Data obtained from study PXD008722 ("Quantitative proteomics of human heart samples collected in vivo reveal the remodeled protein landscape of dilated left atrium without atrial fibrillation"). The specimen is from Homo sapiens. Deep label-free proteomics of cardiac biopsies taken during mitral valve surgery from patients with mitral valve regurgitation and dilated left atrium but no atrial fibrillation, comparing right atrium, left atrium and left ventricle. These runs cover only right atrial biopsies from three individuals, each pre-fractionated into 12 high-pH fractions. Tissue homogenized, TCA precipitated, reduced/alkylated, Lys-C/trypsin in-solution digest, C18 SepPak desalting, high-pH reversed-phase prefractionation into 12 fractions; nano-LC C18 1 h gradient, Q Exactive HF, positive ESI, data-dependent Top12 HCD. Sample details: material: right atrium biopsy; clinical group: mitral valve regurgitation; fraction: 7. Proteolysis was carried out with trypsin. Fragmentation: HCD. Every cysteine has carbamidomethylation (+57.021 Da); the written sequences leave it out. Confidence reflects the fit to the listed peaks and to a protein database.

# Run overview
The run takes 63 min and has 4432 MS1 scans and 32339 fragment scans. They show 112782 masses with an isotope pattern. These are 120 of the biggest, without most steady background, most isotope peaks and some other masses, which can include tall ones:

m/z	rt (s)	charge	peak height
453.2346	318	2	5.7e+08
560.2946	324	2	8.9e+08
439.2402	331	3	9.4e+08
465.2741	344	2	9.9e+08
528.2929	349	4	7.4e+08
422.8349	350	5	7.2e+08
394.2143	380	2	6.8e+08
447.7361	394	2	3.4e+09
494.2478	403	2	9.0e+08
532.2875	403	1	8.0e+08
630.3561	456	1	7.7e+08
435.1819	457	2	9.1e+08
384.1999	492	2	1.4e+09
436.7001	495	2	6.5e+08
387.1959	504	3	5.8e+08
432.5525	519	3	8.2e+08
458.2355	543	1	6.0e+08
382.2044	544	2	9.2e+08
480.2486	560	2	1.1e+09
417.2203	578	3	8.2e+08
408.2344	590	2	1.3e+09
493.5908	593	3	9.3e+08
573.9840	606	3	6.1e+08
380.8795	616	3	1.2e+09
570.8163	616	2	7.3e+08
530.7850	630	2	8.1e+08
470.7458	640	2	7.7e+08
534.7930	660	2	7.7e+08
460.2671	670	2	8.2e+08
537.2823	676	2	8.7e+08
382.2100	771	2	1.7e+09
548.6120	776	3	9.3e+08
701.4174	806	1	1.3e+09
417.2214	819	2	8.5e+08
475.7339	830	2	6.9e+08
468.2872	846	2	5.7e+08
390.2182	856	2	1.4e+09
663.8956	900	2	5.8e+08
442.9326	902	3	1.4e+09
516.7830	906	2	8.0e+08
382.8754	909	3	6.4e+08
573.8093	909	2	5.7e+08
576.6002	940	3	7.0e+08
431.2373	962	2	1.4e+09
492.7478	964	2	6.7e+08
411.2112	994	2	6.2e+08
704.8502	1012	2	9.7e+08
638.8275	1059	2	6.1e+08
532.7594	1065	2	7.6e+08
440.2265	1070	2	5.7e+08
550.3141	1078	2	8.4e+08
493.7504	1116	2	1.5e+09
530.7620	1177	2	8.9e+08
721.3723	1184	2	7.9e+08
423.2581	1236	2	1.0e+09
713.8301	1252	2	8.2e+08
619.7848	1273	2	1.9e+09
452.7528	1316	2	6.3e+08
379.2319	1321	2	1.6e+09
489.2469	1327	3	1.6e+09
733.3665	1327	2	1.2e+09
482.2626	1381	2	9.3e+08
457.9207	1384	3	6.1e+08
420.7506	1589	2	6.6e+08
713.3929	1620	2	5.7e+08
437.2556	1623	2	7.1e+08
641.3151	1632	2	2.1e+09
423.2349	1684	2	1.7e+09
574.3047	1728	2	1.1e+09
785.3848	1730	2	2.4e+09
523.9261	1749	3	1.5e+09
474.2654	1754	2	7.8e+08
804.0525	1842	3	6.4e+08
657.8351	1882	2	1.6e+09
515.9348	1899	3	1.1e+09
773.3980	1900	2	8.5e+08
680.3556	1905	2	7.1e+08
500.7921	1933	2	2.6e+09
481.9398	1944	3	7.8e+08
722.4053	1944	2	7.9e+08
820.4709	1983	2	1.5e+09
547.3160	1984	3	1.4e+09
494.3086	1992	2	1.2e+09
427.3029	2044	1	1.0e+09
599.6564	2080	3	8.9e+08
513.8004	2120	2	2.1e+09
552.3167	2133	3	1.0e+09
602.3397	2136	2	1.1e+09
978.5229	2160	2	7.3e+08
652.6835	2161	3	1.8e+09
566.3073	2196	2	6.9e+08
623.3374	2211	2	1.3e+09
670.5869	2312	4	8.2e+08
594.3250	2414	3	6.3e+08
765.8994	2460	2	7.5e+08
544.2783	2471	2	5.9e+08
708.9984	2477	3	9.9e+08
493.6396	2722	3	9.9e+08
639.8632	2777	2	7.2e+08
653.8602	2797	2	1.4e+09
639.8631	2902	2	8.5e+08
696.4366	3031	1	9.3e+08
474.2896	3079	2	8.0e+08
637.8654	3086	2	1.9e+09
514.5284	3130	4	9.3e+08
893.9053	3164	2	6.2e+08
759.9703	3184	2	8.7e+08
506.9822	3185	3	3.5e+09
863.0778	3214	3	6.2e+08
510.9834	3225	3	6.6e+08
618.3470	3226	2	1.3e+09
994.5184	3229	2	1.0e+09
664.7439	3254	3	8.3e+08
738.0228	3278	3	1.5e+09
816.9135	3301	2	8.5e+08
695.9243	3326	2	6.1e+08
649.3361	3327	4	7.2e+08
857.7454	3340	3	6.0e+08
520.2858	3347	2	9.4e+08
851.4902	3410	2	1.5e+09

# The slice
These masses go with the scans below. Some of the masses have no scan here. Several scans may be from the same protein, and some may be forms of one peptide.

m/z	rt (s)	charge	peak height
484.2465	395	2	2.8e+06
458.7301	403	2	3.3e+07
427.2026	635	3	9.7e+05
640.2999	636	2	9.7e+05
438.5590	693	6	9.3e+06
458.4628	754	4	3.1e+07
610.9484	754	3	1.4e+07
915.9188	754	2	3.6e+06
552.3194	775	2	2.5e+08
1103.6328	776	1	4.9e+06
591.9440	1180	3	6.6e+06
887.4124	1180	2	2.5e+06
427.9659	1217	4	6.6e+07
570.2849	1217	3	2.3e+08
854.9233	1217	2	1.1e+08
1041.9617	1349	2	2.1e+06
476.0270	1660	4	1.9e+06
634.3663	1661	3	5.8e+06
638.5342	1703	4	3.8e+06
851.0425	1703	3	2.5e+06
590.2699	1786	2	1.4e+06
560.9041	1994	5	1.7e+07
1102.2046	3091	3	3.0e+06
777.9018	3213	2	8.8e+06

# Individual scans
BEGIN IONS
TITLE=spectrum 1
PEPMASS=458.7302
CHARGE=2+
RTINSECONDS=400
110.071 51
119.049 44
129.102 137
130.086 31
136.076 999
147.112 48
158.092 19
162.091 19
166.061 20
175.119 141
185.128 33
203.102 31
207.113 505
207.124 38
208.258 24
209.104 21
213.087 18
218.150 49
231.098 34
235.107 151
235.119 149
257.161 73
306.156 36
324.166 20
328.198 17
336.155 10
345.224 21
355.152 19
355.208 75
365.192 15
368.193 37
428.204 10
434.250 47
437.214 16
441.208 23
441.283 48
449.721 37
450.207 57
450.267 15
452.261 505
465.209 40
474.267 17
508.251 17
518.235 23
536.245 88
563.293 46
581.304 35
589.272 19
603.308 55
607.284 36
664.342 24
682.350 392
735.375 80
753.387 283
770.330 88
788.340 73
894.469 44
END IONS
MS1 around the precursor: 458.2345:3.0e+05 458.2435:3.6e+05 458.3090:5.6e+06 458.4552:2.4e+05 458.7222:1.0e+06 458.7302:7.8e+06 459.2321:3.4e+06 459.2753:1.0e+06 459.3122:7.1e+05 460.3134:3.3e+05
Proposed peptide: YATEPHAK (99%)
Protein: Troponin I, cardiac muscle (TNNI3, P19429)
Explained peaks: 110.07 -> Imm-H; 129.10 -> y1-18; 130.09 -> y1-17; 136.08 -> Imm-Y; 147.11 -> y1; 203.10 -> internal TE-28; 207.11 -> a2; 207.12 -> internal PH-28; 209.10 -> internal HA; 213.09 -> internal TE-18; 218.15 -> y2; 231.10 -> internal TE; 235.11 -> b2; 235.12 -> internal PH; 306.16 -> internal PHA; 336.16 -> b3; 355.21 -> y3; 368.19 -> y7-18(2+); 434.25 -> y4-18; 449.72 -> prec-18(2+); 452.26 -> y4; 465.21 -> internal TEPH; 563.29 -> y5-18; 581.30 -> y5; 664.34 -> y6-18; 682.35 -> y6; 735.38 -> y7-18; 753.39 -> y7

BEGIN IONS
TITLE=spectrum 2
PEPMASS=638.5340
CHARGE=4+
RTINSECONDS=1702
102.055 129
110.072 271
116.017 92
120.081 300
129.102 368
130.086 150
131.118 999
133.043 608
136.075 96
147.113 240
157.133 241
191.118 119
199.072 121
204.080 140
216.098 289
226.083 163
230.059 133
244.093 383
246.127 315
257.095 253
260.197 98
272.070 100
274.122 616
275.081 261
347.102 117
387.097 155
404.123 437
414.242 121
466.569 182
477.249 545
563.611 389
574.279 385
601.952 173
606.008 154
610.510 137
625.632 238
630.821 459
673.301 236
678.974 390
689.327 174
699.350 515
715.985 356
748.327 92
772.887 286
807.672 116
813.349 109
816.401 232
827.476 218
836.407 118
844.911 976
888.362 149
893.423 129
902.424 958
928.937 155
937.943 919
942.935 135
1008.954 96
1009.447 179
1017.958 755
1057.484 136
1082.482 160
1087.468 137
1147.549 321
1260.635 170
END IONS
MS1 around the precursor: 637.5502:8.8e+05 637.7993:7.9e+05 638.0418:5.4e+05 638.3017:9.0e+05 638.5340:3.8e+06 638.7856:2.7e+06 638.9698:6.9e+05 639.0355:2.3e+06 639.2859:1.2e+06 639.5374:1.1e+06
Proposed peptide: LCNECADGSFHLSTRNPDGCLK (99%)
Protein: Basement membrane-specific heparan sulfate proteoglycan core protein (HSPG2, P98160)
Explained peaks: 102.06 -> Imm-E; 110.07 -> Imm-H; 120.08 -> Imm-F; 129.10 -> y1-18; 130.09 -> y1-17; 133.04 -> Imm-C(cam); 147.11 -> y1; 216.10 -> internal NE-28; 226.08 -> internal NE-18; 244.09 -> internal NE; 246.13 -> a2; 260.20 -> y2; 274.12 -> b2; 275.08 -> internal CN; 347.10 -> internal CAD; 404.12 -> internal CNE; 466.57 -> y12(3+); 477.25 -> y4; 563.61 -> y15(3+); 574.28 -> y10(2+); 601.95 -> y16(3+); 625.63 -> y17(3+); 630.82 -> y11(2+); 678.97 -> y18(3+); 689.33 -> y6; 699.35 -> y12(2+); 772.89 -> y13(2+); 813.35 -> y21(3+); 816.40 -> y14(2+); 844.91 -> y15(2+); 893.42 -> y16-18(2+); 902.42 -> y16(2+); 928.94 -> y17-18(2+); 937.94 -> y17(2+); 1008.95 -> y18-18(2+); 1009.45 -> y18-17(2+); 1017.96 -> y18(2+); 1082.48 -> y19(2+); 1147.55 -> y10; 1260.64 -> y11

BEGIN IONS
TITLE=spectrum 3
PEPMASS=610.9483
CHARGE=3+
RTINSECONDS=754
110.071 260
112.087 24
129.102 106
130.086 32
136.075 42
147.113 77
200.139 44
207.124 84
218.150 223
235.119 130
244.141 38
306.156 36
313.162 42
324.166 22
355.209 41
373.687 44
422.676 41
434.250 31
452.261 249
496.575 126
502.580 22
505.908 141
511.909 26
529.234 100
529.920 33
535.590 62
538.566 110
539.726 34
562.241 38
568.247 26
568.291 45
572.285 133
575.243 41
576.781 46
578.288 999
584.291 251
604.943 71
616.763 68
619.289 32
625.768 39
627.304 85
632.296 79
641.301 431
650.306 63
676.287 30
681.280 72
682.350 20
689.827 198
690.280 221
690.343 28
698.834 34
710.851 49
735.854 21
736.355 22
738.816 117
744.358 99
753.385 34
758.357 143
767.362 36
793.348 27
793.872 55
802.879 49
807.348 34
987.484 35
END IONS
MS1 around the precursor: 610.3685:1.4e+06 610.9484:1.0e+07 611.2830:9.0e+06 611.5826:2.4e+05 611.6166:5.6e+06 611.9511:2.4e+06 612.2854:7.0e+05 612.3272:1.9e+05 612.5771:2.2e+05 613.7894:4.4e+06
Relative to scan 1, the neutral mass is about 914.38 Da heavier. The peaks in common include scan 1's y1, y2, y3, y4, y6 and y7.
Proposed peptide: RSS(ph)NYRAYATEPHAK (95%)
Protein: Troponin I, cardiac muscle (TNNI3, P19429)
Explained peaks: 110.07 -> Imm-H; 112.09 -> Imm-R-17; 129.10 -> y1-18; 130.09 -> y1-17; 136.08 -> Imm-Y; 147.11 -> y1; 200.14 -> y2-18; 207.12 -> internal PH-28; 218.15 -> y2; 235.12 -> internal PH; 244.14 -> b2; 306.16 -> internal PHA; 313.16 -> b3-98; 355.21 -> y3; 373.69 -> b6-98(2+); 422.68 -> b6(2+); 434.25 -> y4-18; 452.26 -> y4; 539.73 -> b8(2+); 575.24 -> b9(2+); 576.78 -> b10-98(2+); 578.29 -> prec-98(3+); 604.94 -> prec-18(3+); 616.76 -> b10-18(2+); 625.77 -> b10(2+); 641.30 -> b11-98(2+); 681.28 -> b11-18(2+); 682.35 -> y6; 689.83 -> b12-98(2+); 710.85 -> y12(2+); 736.36 -> y7-17; 738.82 -> b12(2+); 753.39 -> y7; 758.36 -> b13-98(2+); 793.87 -> b14-98(2+); 807.35 -> b13(2+); 987.48 -> y9

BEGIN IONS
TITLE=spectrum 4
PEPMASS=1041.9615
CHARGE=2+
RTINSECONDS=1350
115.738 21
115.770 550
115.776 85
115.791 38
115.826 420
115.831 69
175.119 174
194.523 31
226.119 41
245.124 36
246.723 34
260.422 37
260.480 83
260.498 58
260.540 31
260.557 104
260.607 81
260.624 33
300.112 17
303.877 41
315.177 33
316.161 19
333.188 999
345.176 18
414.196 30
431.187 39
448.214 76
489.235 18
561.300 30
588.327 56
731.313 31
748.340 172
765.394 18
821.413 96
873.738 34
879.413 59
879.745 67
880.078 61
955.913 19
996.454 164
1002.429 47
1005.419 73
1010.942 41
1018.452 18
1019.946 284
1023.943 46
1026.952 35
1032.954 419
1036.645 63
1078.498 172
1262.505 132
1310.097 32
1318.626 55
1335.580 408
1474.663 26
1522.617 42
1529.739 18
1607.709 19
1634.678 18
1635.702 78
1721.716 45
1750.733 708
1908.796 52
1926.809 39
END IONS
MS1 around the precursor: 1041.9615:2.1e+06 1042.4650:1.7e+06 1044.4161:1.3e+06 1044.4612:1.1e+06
Proposed peptide: ATATSCRPCPCPYIDASR (99%)
Protein: Basement membrane-specific heparan sulfate proteoglycan core protein (HSPG2, P98160)
Explained peaks: 175.12 -> y1; 226.12 -> b3-18; 245.12 -> y2-17; 315.18 -> y3-18; 316.16 -> y3-17; 333.19 -> y3; 345.18 -> b4; 414.20 -> b5-18; 431.19 -> y4-17; 448.21 -> y4; 489.24 -> internal PYID; 561.30 -> y5; 731.31 -> b7-17; 748.34 -> b7; 821.41 -> y7; 955.91 -> y16(2+); 1005.42 -> b9; 1032.95 -> prec-18(2+); 1078.50 -> y9; 1262.51 -> b11; 1335.58 -> y11; 1474.66 -> y12-17; 1522.62 -> b13; 1607.71 -> a14; 1634.68 -> y13-17; 1635.70 -> b14; 1721.72 -> y14-17; 1750.73 -> b15; 1908.80 -> b17

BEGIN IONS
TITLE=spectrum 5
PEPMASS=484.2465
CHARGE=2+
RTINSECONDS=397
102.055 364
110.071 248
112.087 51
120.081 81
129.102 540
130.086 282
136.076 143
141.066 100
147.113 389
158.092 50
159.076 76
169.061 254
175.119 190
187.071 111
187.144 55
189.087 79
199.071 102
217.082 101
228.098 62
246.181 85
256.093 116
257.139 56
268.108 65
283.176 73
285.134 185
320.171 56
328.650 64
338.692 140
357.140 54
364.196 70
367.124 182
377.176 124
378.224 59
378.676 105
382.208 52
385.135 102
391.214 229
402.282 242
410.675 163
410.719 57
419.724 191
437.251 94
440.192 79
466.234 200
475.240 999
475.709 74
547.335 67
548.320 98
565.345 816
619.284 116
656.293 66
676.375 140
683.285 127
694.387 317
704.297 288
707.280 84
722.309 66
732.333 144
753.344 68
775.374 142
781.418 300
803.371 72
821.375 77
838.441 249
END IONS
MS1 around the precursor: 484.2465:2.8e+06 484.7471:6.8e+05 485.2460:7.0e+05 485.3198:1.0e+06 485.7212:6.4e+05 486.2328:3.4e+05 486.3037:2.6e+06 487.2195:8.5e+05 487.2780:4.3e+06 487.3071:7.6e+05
Proposed peptide: EGSEYRVK (99%)
Protein: Rho GDP-dissociation inhibitor 2 (ARHGDIB, P52566)
Explained peaks: 102.06 -> a1; 112.09 -> Imm-R-17; 129.10 -> y1-18; 130.09 -> y1-17; 136.08 -> Imm-Y; 147.11 -> y1; 159.08 -> a2; 169.06 -> b2-18; 187.07 -> b2; 189.09 -> internal SE-28; 199.07 -> internal SE-18; 217.08 -> internal SE; 246.18 -> y2; 256.09 -> b3-18; 283.18 -> y4(2+); 320.17 -> internal YR; 338.69 -> y5-18(2+); 382.21 -> y6-18(2+); 385.14 -> b4-18; 391.21 -> y6(2+); 402.28 -> y3; 410.72 -> y7-18(2+); 419.72 -> y7(2+); 475.24 -> prec-18(2+); 547.34 -> y4-18; 548.32 -> y4-17; 565.35 -> y4; 676.38 -> y5-18; 694.39 -> y5; 704.30 -> b6-18; 722.31 -> b6; 781.42 -> y6; 803.37 -> b7-18; 821.38 -> b7; 838.44 -> y7

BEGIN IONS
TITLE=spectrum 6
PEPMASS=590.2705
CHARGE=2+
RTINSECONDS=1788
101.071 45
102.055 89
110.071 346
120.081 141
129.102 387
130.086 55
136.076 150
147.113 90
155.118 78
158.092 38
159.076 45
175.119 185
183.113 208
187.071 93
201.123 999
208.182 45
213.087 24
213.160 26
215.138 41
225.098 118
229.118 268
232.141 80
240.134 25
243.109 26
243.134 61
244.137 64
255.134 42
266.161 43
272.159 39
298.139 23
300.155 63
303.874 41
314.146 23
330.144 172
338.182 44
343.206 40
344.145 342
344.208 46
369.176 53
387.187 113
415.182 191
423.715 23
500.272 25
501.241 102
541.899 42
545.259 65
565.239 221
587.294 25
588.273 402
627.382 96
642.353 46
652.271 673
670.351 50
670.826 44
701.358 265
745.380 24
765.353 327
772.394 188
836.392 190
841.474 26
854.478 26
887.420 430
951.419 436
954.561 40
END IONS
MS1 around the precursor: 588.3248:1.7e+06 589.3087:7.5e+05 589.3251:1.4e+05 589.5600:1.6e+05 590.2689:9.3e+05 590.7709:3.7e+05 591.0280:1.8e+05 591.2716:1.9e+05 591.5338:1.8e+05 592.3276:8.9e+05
Proposed peptide: N(deam)IDALSGM(ox)EGR (98%)
Protein: Troponin I, cardiac muscle (TNNI3, P19429)
Explained peaks: 102.06 -> Imm-E; 158.09 -> y1-17; 159.08 -> internal DA-28; 175.12 -> y1; 187.07 -> internal DA; 201.12 -> a2; 229.12 -> b2; 232.14 -> y2; 272.16 -> internal ALS; 300.16 -> internal IDA; 344.15 -> b3; 387.19 -> a4; 415.18 -> b4; 501.24 -> y5-64; 565.24 -> y5; 588.27 -> y6-64; 652.27 -> y6; 701.36 -> y7-64; 765.35 -> y7; 772.39 -> y8-64; 836.39 -> y8; 887.42 -> y9-64; 951.42 -> y9

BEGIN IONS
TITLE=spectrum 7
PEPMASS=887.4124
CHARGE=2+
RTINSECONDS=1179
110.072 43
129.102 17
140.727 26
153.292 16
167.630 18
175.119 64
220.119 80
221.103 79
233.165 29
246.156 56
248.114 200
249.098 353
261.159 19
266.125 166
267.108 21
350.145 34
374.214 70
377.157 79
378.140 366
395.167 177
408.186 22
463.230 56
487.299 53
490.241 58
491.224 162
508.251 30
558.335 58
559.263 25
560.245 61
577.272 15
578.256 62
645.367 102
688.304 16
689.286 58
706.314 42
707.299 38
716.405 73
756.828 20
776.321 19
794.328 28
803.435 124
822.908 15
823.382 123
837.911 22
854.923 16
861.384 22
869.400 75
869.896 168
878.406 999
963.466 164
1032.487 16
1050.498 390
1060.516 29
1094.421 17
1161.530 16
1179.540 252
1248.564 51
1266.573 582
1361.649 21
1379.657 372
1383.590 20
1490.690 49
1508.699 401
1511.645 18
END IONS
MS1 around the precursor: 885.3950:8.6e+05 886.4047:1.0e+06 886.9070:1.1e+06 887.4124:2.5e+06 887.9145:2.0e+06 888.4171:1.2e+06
Proposed peptide: QHELSESCSASALQAR (99%)
Protein: Vacuolar protein sorting-associated protein 37A (VPS37A, Q8NEZ2)
Explained peaks: 110.07 -> Imm-H; 175.12 -> y1; 246.16 -> y2; 248.11 -> b2-18; 249.10 -> b2-17; 266.13 -> b2; 267.11 -> internal HE; 374.21 -> y3; 377.16 -> b3-18; 378.14 -> b3-17; 395.17 -> b3; 487.30 -> y4; 490.24 -> b4-18; 491.22 -> b4-17; 508.25 -> b4; 558.34 -> y5; 577.27 -> b5-18; 578.26 -> b5-17; 645.37 -> y6; 706.31 -> b6-18; 707.30 -> b6-17; 716.41 -> y7; 794.33 -> b7-17; 803.44 -> y8; 823.38 -> y15(2+); 878.41 -> prec-18(2+); 963.47 -> y9; 1032.49 -> y10-18; 1050.50 -> y10; 1161.53 -> y11-18; 1179.54 -> y11; 1248.56 -> y12-18; 1266.57 -> y12; 1361.65 -> y13-18; 1379.66 -> y13; 1383.59 -> b13-17; 1490.69 -> y14-18; 1508.70 -> y14; 1511.65 -> b14-17

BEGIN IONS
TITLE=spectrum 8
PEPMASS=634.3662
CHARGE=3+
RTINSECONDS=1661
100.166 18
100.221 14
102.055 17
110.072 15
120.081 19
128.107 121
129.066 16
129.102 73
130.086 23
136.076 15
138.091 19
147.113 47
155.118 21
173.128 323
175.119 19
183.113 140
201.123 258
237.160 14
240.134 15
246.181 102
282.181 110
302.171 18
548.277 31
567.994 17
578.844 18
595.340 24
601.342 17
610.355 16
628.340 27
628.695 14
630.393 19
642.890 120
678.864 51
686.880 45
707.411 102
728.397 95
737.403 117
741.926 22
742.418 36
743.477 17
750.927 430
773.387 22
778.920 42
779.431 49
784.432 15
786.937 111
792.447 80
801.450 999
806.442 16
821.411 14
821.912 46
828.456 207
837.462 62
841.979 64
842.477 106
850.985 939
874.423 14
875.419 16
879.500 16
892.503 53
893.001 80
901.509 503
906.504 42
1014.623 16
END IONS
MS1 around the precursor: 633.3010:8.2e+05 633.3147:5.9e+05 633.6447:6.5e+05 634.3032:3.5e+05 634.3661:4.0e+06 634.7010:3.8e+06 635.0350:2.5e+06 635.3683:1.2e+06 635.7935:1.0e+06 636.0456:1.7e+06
Proposed peptide: VTVTSEGGRGTLIIRDVK (99%)
Protein: Basement membrane-specific heparan sulfate proteoglycan core protein (HSPG2, P98160)
Explained peaks: 102.06 -> Imm-E; 129.10 -> y1-18; 130.09 -> y1-17; 147.11 -> y1; 173.13 -> a2; 183.11 -> b2-18; 201.12 -> b2; 246.18 -> y2; 282.18 -> b3-18; 302.17 -> internal TVT; 601.34 -> y17(3+); 628.70 -> prec-17(3+); 630.39 -> y5; 642.89 -> y12(2+); 707.41 -> y13(2+); 741.93 -> y14-18(2+); 742.42 -> y14-17(2+); 743.48 -> y6; 750.93 -> y14(2+); 792.45 -> y15-18(2+); 801.45 -> y15(2+); 828.46 -> b16(2+); 841.98 -> y16-18(2+); 842.48 -> y16-17(2+); 850.99 -> y16(2+); 892.50 -> y17-18(2+); 893.00 -> y17-17(2+); 901.51 -> y17(2+); 1014.62 -> y9

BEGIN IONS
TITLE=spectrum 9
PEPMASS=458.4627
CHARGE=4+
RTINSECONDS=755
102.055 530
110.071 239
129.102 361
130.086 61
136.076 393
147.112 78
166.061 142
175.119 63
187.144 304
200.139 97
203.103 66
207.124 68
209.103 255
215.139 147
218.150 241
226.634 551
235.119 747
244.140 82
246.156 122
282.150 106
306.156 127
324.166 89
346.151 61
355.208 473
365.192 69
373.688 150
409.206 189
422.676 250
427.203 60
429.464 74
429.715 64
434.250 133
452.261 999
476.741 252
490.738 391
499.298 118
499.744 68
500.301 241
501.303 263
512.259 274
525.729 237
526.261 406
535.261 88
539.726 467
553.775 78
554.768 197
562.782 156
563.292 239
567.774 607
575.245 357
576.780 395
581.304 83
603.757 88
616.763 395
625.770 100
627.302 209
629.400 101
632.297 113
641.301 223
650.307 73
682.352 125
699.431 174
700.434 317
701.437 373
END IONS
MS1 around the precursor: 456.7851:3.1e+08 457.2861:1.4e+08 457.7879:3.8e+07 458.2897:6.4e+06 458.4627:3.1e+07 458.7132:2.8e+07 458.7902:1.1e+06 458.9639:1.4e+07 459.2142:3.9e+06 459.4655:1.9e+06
Same neutral mass as scan 3, in a different charge state and at about the same time. The peaks in common include that scan's b8(2+), b9(2+), b10(2+), y1, y2, y3, y4 and y6.
Proposed peptide: RSS(ph)NYRAYATEPHAK (75%) or RS(ph)SNYRAYATEPHAK (20%)
The site of the modification is ambiguous.
Protein: Troponin I, cardiac muscle (TNNI3, P19429)
Explained peaks (first sequence): 102.06 -> Imm-E; 110.07 -> Imm-H; 129.10 -> y1-18; 130.09 -> y1-17; 136.08 -> Imm-Y; 147.11 -> y1; 200.14 -> y2-18; 207.12 -> internal PH-28; 209.10 -> internal HA; 218.15 -> y2; 226.63 -> y4(2+); 235.12 -> internal PH; 244.14 -> b2; 282.15 -> y5-18(2+); 306.16 -> y8(3+); 355.21 -> y3; 373.69 -> b6-98(2+); 409.21 -> b7-98(2+); 422.68 -> b6(2+); 427.20 -> b4-98; 434.25 -> y4-18; 452.26 -> y4; 490.74 -> b8-98(2+); 526.26 -> b9-98(2+); 539.73 -> b8(2+); 563.29 -> y5-18; 575.25 -> b9(2+); 576.78 -> b10-98(2+); 581.30 -> y5; 616.76 -> b10-18(2+); 625.77 -> b10(2+); 641.30 -> b11-98(2+); 682.35 -> y6

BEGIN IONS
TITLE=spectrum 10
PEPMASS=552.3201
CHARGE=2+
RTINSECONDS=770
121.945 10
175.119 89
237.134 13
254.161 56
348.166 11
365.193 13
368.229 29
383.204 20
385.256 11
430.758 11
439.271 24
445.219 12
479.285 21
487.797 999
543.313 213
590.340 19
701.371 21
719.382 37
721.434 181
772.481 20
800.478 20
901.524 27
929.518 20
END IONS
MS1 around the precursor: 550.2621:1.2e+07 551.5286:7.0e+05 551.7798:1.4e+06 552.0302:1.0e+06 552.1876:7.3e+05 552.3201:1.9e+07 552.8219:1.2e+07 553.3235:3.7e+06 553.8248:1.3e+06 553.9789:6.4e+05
Proposed peptide: EPRPAPAPIR (99%)
Protein: Troponin I, cardiac muscle (TNNI3, P19429)
Explained peaks: 175.12 -> y1; 254.16 -> internal PR; 365.19 -> b3-18; 368.23 -> y3-17; 383.20 -> b3; 385.26 -> y3; 430.76 -> y8-17(2+); 439.27 -> y8(2+); 479.29 -> y9-17(2+); 487.80 -> y9(2+); 543.31 -> prec-18(2+); 590.34 -> internal PRPAPA; 701.37 -> b7-18; 719.38 -> b7; 721.43 -> y7; 901.52 -> a9; 929.52 -> b9

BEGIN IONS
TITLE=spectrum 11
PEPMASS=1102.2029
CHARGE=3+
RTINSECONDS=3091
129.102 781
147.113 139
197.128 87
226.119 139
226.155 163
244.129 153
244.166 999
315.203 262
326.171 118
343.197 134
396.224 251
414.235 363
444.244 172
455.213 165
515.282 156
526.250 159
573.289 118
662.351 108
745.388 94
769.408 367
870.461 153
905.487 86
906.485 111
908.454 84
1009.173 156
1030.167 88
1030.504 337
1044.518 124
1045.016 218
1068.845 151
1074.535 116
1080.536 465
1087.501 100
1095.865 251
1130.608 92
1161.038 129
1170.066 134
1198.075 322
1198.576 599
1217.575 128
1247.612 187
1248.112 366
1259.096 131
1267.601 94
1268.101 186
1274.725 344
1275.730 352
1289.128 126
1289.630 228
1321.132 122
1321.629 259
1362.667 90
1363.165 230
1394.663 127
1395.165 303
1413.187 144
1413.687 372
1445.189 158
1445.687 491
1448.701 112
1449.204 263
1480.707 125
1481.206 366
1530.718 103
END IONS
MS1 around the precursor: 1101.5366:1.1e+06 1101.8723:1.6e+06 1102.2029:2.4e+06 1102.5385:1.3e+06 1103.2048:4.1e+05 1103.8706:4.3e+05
Proposed peptide: VDKATFM(ox)VGSYGPRPEEYEFLTPVEEAPK picked at isotope +2 (99%)
Protein: Rho GDP-dissociation inhibitor 2 (ARHGDIB, P52566)
Explained peaks: 129.10 -> y1-18; 147.11 -> y1; 226.12 -> internal VGS-18; 226.16 -> y2-18; 244.13 -> internal VGS; 244.17 -> y2; 315.20 -> y3; 326.17 -> b3-17; 343.20 -> b3; 396.22 -> b4-18; 414.24 -> b4; 444.24 -> y4; 455.21 -> internal PVEE; 515.28 -> b5; 526.25 -> internal PVEEA; 573.29 -> y5; 662.35 -> b6; 745.39 -> b7-64; 769.41 -> y7; 870.46 -> y8; 908.45 -> b8; 1030.17 -> y27(3+); 1030.50 -> y27(3+) 13C; 1044.52 -> y18(2+); 1045.02 -> y18(2+) 13C; 1095.87 -> prec-17(3+); 1130.61 -> y10; 1198.08 -> y21(2+); 1198.58 -> y21(2+) 13C; 1247.61 -> y22(2+); 1248.11 -> y22(2+) 13C; 1259.10 -> b22-17(2+); 1267.60 -> b22(2+); 1268.10 -> b22(2+) 13C; 1289.13 -> y23-64(2+); 1289.63 -> y23-64(2+) 13C; 1321.13 -> y23(2+); 1321.63 -> y23(2+) 13C; 1362.67 -> y24-64(2+); 1363.17 -> y24-64(2+) 13C; 1394.66 -> y24(2+); 1395.17 -> y24(2+) 13C; 1413.19 -> y25-64(2+); 1413.69 -> y25-64(2+) 13C; 1445.19 -> y25(2+); 1445.69 -> y25(2+) 13C; 1448.70 -> y26-64(2+); 1449.20 -> y26-64(2+) 13C; 1480.71 -> y26(2+); 1481.21 -> y26(2+) 13C

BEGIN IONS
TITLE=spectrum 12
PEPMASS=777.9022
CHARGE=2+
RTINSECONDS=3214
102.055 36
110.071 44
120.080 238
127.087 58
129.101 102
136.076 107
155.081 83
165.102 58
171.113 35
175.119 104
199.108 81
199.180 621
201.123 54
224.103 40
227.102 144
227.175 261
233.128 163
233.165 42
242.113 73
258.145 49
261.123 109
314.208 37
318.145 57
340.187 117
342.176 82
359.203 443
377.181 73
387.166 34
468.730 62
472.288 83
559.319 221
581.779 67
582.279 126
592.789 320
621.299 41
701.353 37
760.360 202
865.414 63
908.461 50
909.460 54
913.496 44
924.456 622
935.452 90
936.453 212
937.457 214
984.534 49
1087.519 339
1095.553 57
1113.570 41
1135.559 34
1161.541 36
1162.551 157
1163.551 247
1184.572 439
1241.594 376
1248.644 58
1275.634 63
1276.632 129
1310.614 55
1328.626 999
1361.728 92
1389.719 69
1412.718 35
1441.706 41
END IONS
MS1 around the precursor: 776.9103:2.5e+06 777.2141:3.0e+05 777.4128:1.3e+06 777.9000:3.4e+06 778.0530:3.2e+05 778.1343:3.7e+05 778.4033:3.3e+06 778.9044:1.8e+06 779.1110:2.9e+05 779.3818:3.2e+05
Proposed peptide: LLSGPYFW(diox)SLPSR (90%)
Protein: Basement membrane-specific heparan sulfate proteoglycan core protein (HSPG2, P98160)
Explained peaks: 120.08 -> Imm-F; 127.09 -> internal GP-28; 136.08 -> Imm-Y; 155.08 -> internal GP; 175.12 -> y1; 199.18 -> a2; 201.12 -> internal LS; 224.10 -> internal SGP-18; 227.18 -> b2; 233.13 -> internal PY-28; 242.11 -> internal SGP; 258.15 -> internal LSG; 261.12 -> internal PY; 314.21 -> b3; 318.15 -> internal GPY; 342.18 -> y3-17; 359.20 -> y3; 472.29 -> y4; 559.32 -> y5; 592.79 -> y9(2+); 621.30 -> y10(2+); 760.36 -> y6-17; 924.46 -> y7; 1087.52 -> y8; 1184.57 -> y9; 1241.59 -> y10; 1275.63 -> b11-18; 1310.61 -> y11-18; 1328.63 -> y11; 1441.71 -> y12

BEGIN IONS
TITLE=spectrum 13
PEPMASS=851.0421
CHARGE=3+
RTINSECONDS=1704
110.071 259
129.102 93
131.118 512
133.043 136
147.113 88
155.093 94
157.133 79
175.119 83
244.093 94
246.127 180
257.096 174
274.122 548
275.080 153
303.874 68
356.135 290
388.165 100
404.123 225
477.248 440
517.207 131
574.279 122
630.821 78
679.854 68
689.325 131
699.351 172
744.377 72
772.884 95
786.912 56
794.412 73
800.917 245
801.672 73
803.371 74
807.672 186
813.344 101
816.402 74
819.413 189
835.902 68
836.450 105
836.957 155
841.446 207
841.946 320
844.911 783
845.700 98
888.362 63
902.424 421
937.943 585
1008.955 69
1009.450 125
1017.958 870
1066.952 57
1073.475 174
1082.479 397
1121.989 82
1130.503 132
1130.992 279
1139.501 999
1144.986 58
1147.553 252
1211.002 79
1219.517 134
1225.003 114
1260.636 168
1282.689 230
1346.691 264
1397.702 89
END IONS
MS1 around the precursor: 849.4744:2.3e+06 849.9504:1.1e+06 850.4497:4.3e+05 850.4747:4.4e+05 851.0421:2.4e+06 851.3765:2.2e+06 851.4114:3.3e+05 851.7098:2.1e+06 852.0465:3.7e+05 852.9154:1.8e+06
The same neutral mass as scan 2, at another charge and at about the same time. The peaks in common include that scan's y13(2+), y14(2+), y15(2+), y16(2+), y17(2+), y18(2+), y19(2+) and y21(3+).
Proposed peptide: LCNECADGSFHLSTRNPDGCLK (99%)
Protein: Basement membrane-specific heparan sulfate proteoglycan core protein (HSPG2, P98160)
Explained peaks: 110.07 -> Imm-H; 129.10 -> y1-18; 133.04 -> Imm-C(cam); 147.11 -> y1; 244.09 -> internal NE; 246.13 -> a2; 274.12 -> b2; 275.08 -> internal CN; 388.17 -> b3; 404.12 -> internal CNE; 477.25 -> y4; 517.21 -> b4; 574.28 -> y10(2+); 630.82 -> y11(2+); 689.33 -> y6; 699.35 -> y12(2+); 772.88 -> y13(2+); 803.37 -> y7; 813.34 -> y21(3+); 816.40 -> y14(2+); 835.90 -> y15-18(2+); 844.91 -> y15(2+); 902.42 -> y16(2+); 937.94 -> y17(2+); 1008.96 -> y18-18(2+); 1009.45 -> y18-17(2+); 1017.96 -> y18(2+); 1073.48 -> y19-18(2+); 1082.48 -> y19(2+); 1130.99 -> y20-17(2+); 1139.50 -> y20(2+); 1147.55 -> y10; 1211.00 -> y21-17(2+); 1219.52 -> y21(2+); 1260.64 -> y11; 1397.70 -> y12

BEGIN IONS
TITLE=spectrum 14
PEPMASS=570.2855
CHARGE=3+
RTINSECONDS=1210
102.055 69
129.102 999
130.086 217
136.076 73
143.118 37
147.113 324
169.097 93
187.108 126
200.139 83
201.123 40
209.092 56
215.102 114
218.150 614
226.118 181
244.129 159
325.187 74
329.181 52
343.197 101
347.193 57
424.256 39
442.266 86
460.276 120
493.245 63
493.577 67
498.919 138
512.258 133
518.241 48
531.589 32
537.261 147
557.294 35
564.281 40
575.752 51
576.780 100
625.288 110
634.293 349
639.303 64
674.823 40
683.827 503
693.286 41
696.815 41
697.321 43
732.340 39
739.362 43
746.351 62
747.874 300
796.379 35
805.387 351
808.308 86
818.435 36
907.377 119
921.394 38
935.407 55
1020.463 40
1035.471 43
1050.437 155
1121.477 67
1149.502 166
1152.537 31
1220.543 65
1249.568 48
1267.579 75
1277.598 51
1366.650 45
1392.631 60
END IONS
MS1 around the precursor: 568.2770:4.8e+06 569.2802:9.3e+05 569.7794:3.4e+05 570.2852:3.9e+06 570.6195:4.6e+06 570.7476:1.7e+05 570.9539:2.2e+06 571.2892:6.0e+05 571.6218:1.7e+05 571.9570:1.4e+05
Proposed peptide: VDKVDEERYDIEAK (99%)
Protein: Troponin I, cardiac muscle (TNNI3, P19429)
Explained peaks: 102.06 -> Imm-E; 129.10 -> y1-18; 130.09 -> y1-17; 136.08 -> Imm-Y; 147.11 -> y1; 187.11 -> a2; 200.14 -> y2-18; 201.12 -> y2-17; 215.10 -> b2; 218.15 -> y2; 244.13 -> internal DK; 325.19 -> b3-18; 329.18 -> y3-18; 343.20 -> b3; 347.19 -> y3; 424.26 -> b4-18; 442.27 -> b4; 460.28 -> y4; 498.92 -> y12(3+); 512.26 -> y8(2+); 537.26 -> y13(3+); 557.29 -> b5; 564.28 -> prec-18(3+); 576.78 -> y9(2+); 625.29 -> b10(2+); 634.29 -> y10(2+); 674.82 -> y11-18(2+); 683.83 -> y11(2+); 739.36 -> y12-17(2+); 746.35 -> b12(2+); 747.87 -> y12(2+); 796.38 -> y13-18(2+); 805.39 -> y13(2+); 1249.57 -> b10; 1267.58 -> y10; 1366.65 -> y11

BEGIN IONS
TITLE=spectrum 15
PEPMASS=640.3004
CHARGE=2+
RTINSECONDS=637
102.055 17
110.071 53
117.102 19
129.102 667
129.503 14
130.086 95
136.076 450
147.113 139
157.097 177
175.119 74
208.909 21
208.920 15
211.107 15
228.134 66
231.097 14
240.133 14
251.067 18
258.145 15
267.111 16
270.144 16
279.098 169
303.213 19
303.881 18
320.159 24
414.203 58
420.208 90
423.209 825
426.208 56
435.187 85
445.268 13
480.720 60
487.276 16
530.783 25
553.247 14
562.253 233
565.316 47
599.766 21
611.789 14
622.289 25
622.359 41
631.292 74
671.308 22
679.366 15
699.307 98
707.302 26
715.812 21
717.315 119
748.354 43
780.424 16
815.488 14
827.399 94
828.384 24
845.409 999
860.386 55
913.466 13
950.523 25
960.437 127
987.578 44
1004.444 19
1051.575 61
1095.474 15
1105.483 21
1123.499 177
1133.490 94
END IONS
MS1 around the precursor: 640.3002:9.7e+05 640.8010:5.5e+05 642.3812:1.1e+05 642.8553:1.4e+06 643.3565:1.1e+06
Proposed peptide: GVYDPGRDGSEK (99%)
Protein: RING finger protein 11 (RNF11, Q9Y3C5)
Explained peaks: 102.06 -> Imm-E; 129.10 -> a2; 130.09 -> y1-17; 136.08 -> Imm-Y; 147.11 -> y1; 157.10 -> b2; 258.15 -> y2-18; 279.10 -> internal YD; 320.16 -> b3; 414.20 -> y8-18(2+); 420.21 -> y4; 423.21 -> y8(2+); 426.21 -> internal DPGR; 435.19 -> b4; 480.72 -> y9(2+); 553.25 -> y10-18(2+); 562.25 -> y10(2+); 611.79 -> y11(2+); 631.29 -> prec-18(2+); 748.35 -> y7; 827.40 -> y8-18; 828.38 -> y8-17; 845.41 -> y8; 860.39 -> b8; 960.44 -> y9; 1004.44 -> b10; 1105.48 -> y10-18; 1123.50 -> y10; 1133.49 -> b11

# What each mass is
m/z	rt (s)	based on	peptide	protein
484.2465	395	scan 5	EGSEYRVK	ARHGDIB
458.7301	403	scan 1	YATEPHAK	TNNI3
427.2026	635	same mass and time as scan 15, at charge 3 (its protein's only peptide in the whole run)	GVYDPGRDGSEK	RNF11 (rests on one peptide)
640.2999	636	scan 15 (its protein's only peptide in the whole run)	GVYDPGRDGSEK	RNF11 (rests on one peptide)
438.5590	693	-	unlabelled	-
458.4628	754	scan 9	RSS(ph)NYRAYATEPHAK (site uncertain)	TNNI3
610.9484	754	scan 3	RSS(ph)NYRAYATEPHAK	TNNI3
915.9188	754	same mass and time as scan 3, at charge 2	RSS(ph)NYRAYATEPHAK	TNNI3
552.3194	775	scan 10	EPRPAPAPIR	TNNI3
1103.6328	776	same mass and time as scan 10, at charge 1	EPRPAPAPIR	TNNI3
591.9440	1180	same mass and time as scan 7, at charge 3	QHELSESCSASALQAR	VPS37A
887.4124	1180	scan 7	QHELSESCSASALQAR	VPS37A
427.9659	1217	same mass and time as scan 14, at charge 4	VDKVDEERYDIEAK	TNNI3
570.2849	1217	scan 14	VDKVDEERYDIEAK	TNNI3
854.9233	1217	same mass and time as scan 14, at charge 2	VDKVDEERYDIEAK	TNNI3
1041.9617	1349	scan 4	ATATSCRPCPCPYIDASR	HSPG2
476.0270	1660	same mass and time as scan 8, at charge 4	VTVTSEGGRGTLIIRDVK	HSPG2
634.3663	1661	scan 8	VTVTSEGGRGTLIIRDVK	HSPG2
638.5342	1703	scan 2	LCNECADGSFHLSTRNPDGCLK	HSPG2
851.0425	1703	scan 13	LCNECADGSFHLSTRNPDGCLK	HSPG2
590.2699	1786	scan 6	N(deam)IDALSGM(ox)EGR	TNNI3
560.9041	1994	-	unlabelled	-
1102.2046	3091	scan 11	VDKATFM(ox)VGSYGPRPEEYEFLTPVEEAPK picked at isotope +2	ARHGDIB
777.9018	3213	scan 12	LLSGPYFW(diox)SLPSR	HSPG2

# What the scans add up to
- Scans 1, 3, 6, 9, 10 and 14: 5 peptides of Troponin I, cardiac muscle (TNNI3, P19429). These scans cover residues 11-20, 22-36, 104-117 and 194-204 of its 210 residues.
- Scans 2, 4, 8, 12 and 13: 4 peptides of Basement membrane-specific heparan sulfate proteoglycan core protein (HSPG2, P98160). These scans cover residues 453-470, 806-823, 902-923 and 984-996 of its 4391 residues.
- Scans 5 and 11: 2 peptides of Rho GDP-dissociation inhibitor 2 (ARHGDIB, P52566). These scans cover residues 103-110 and 136-164 of its 201 residues.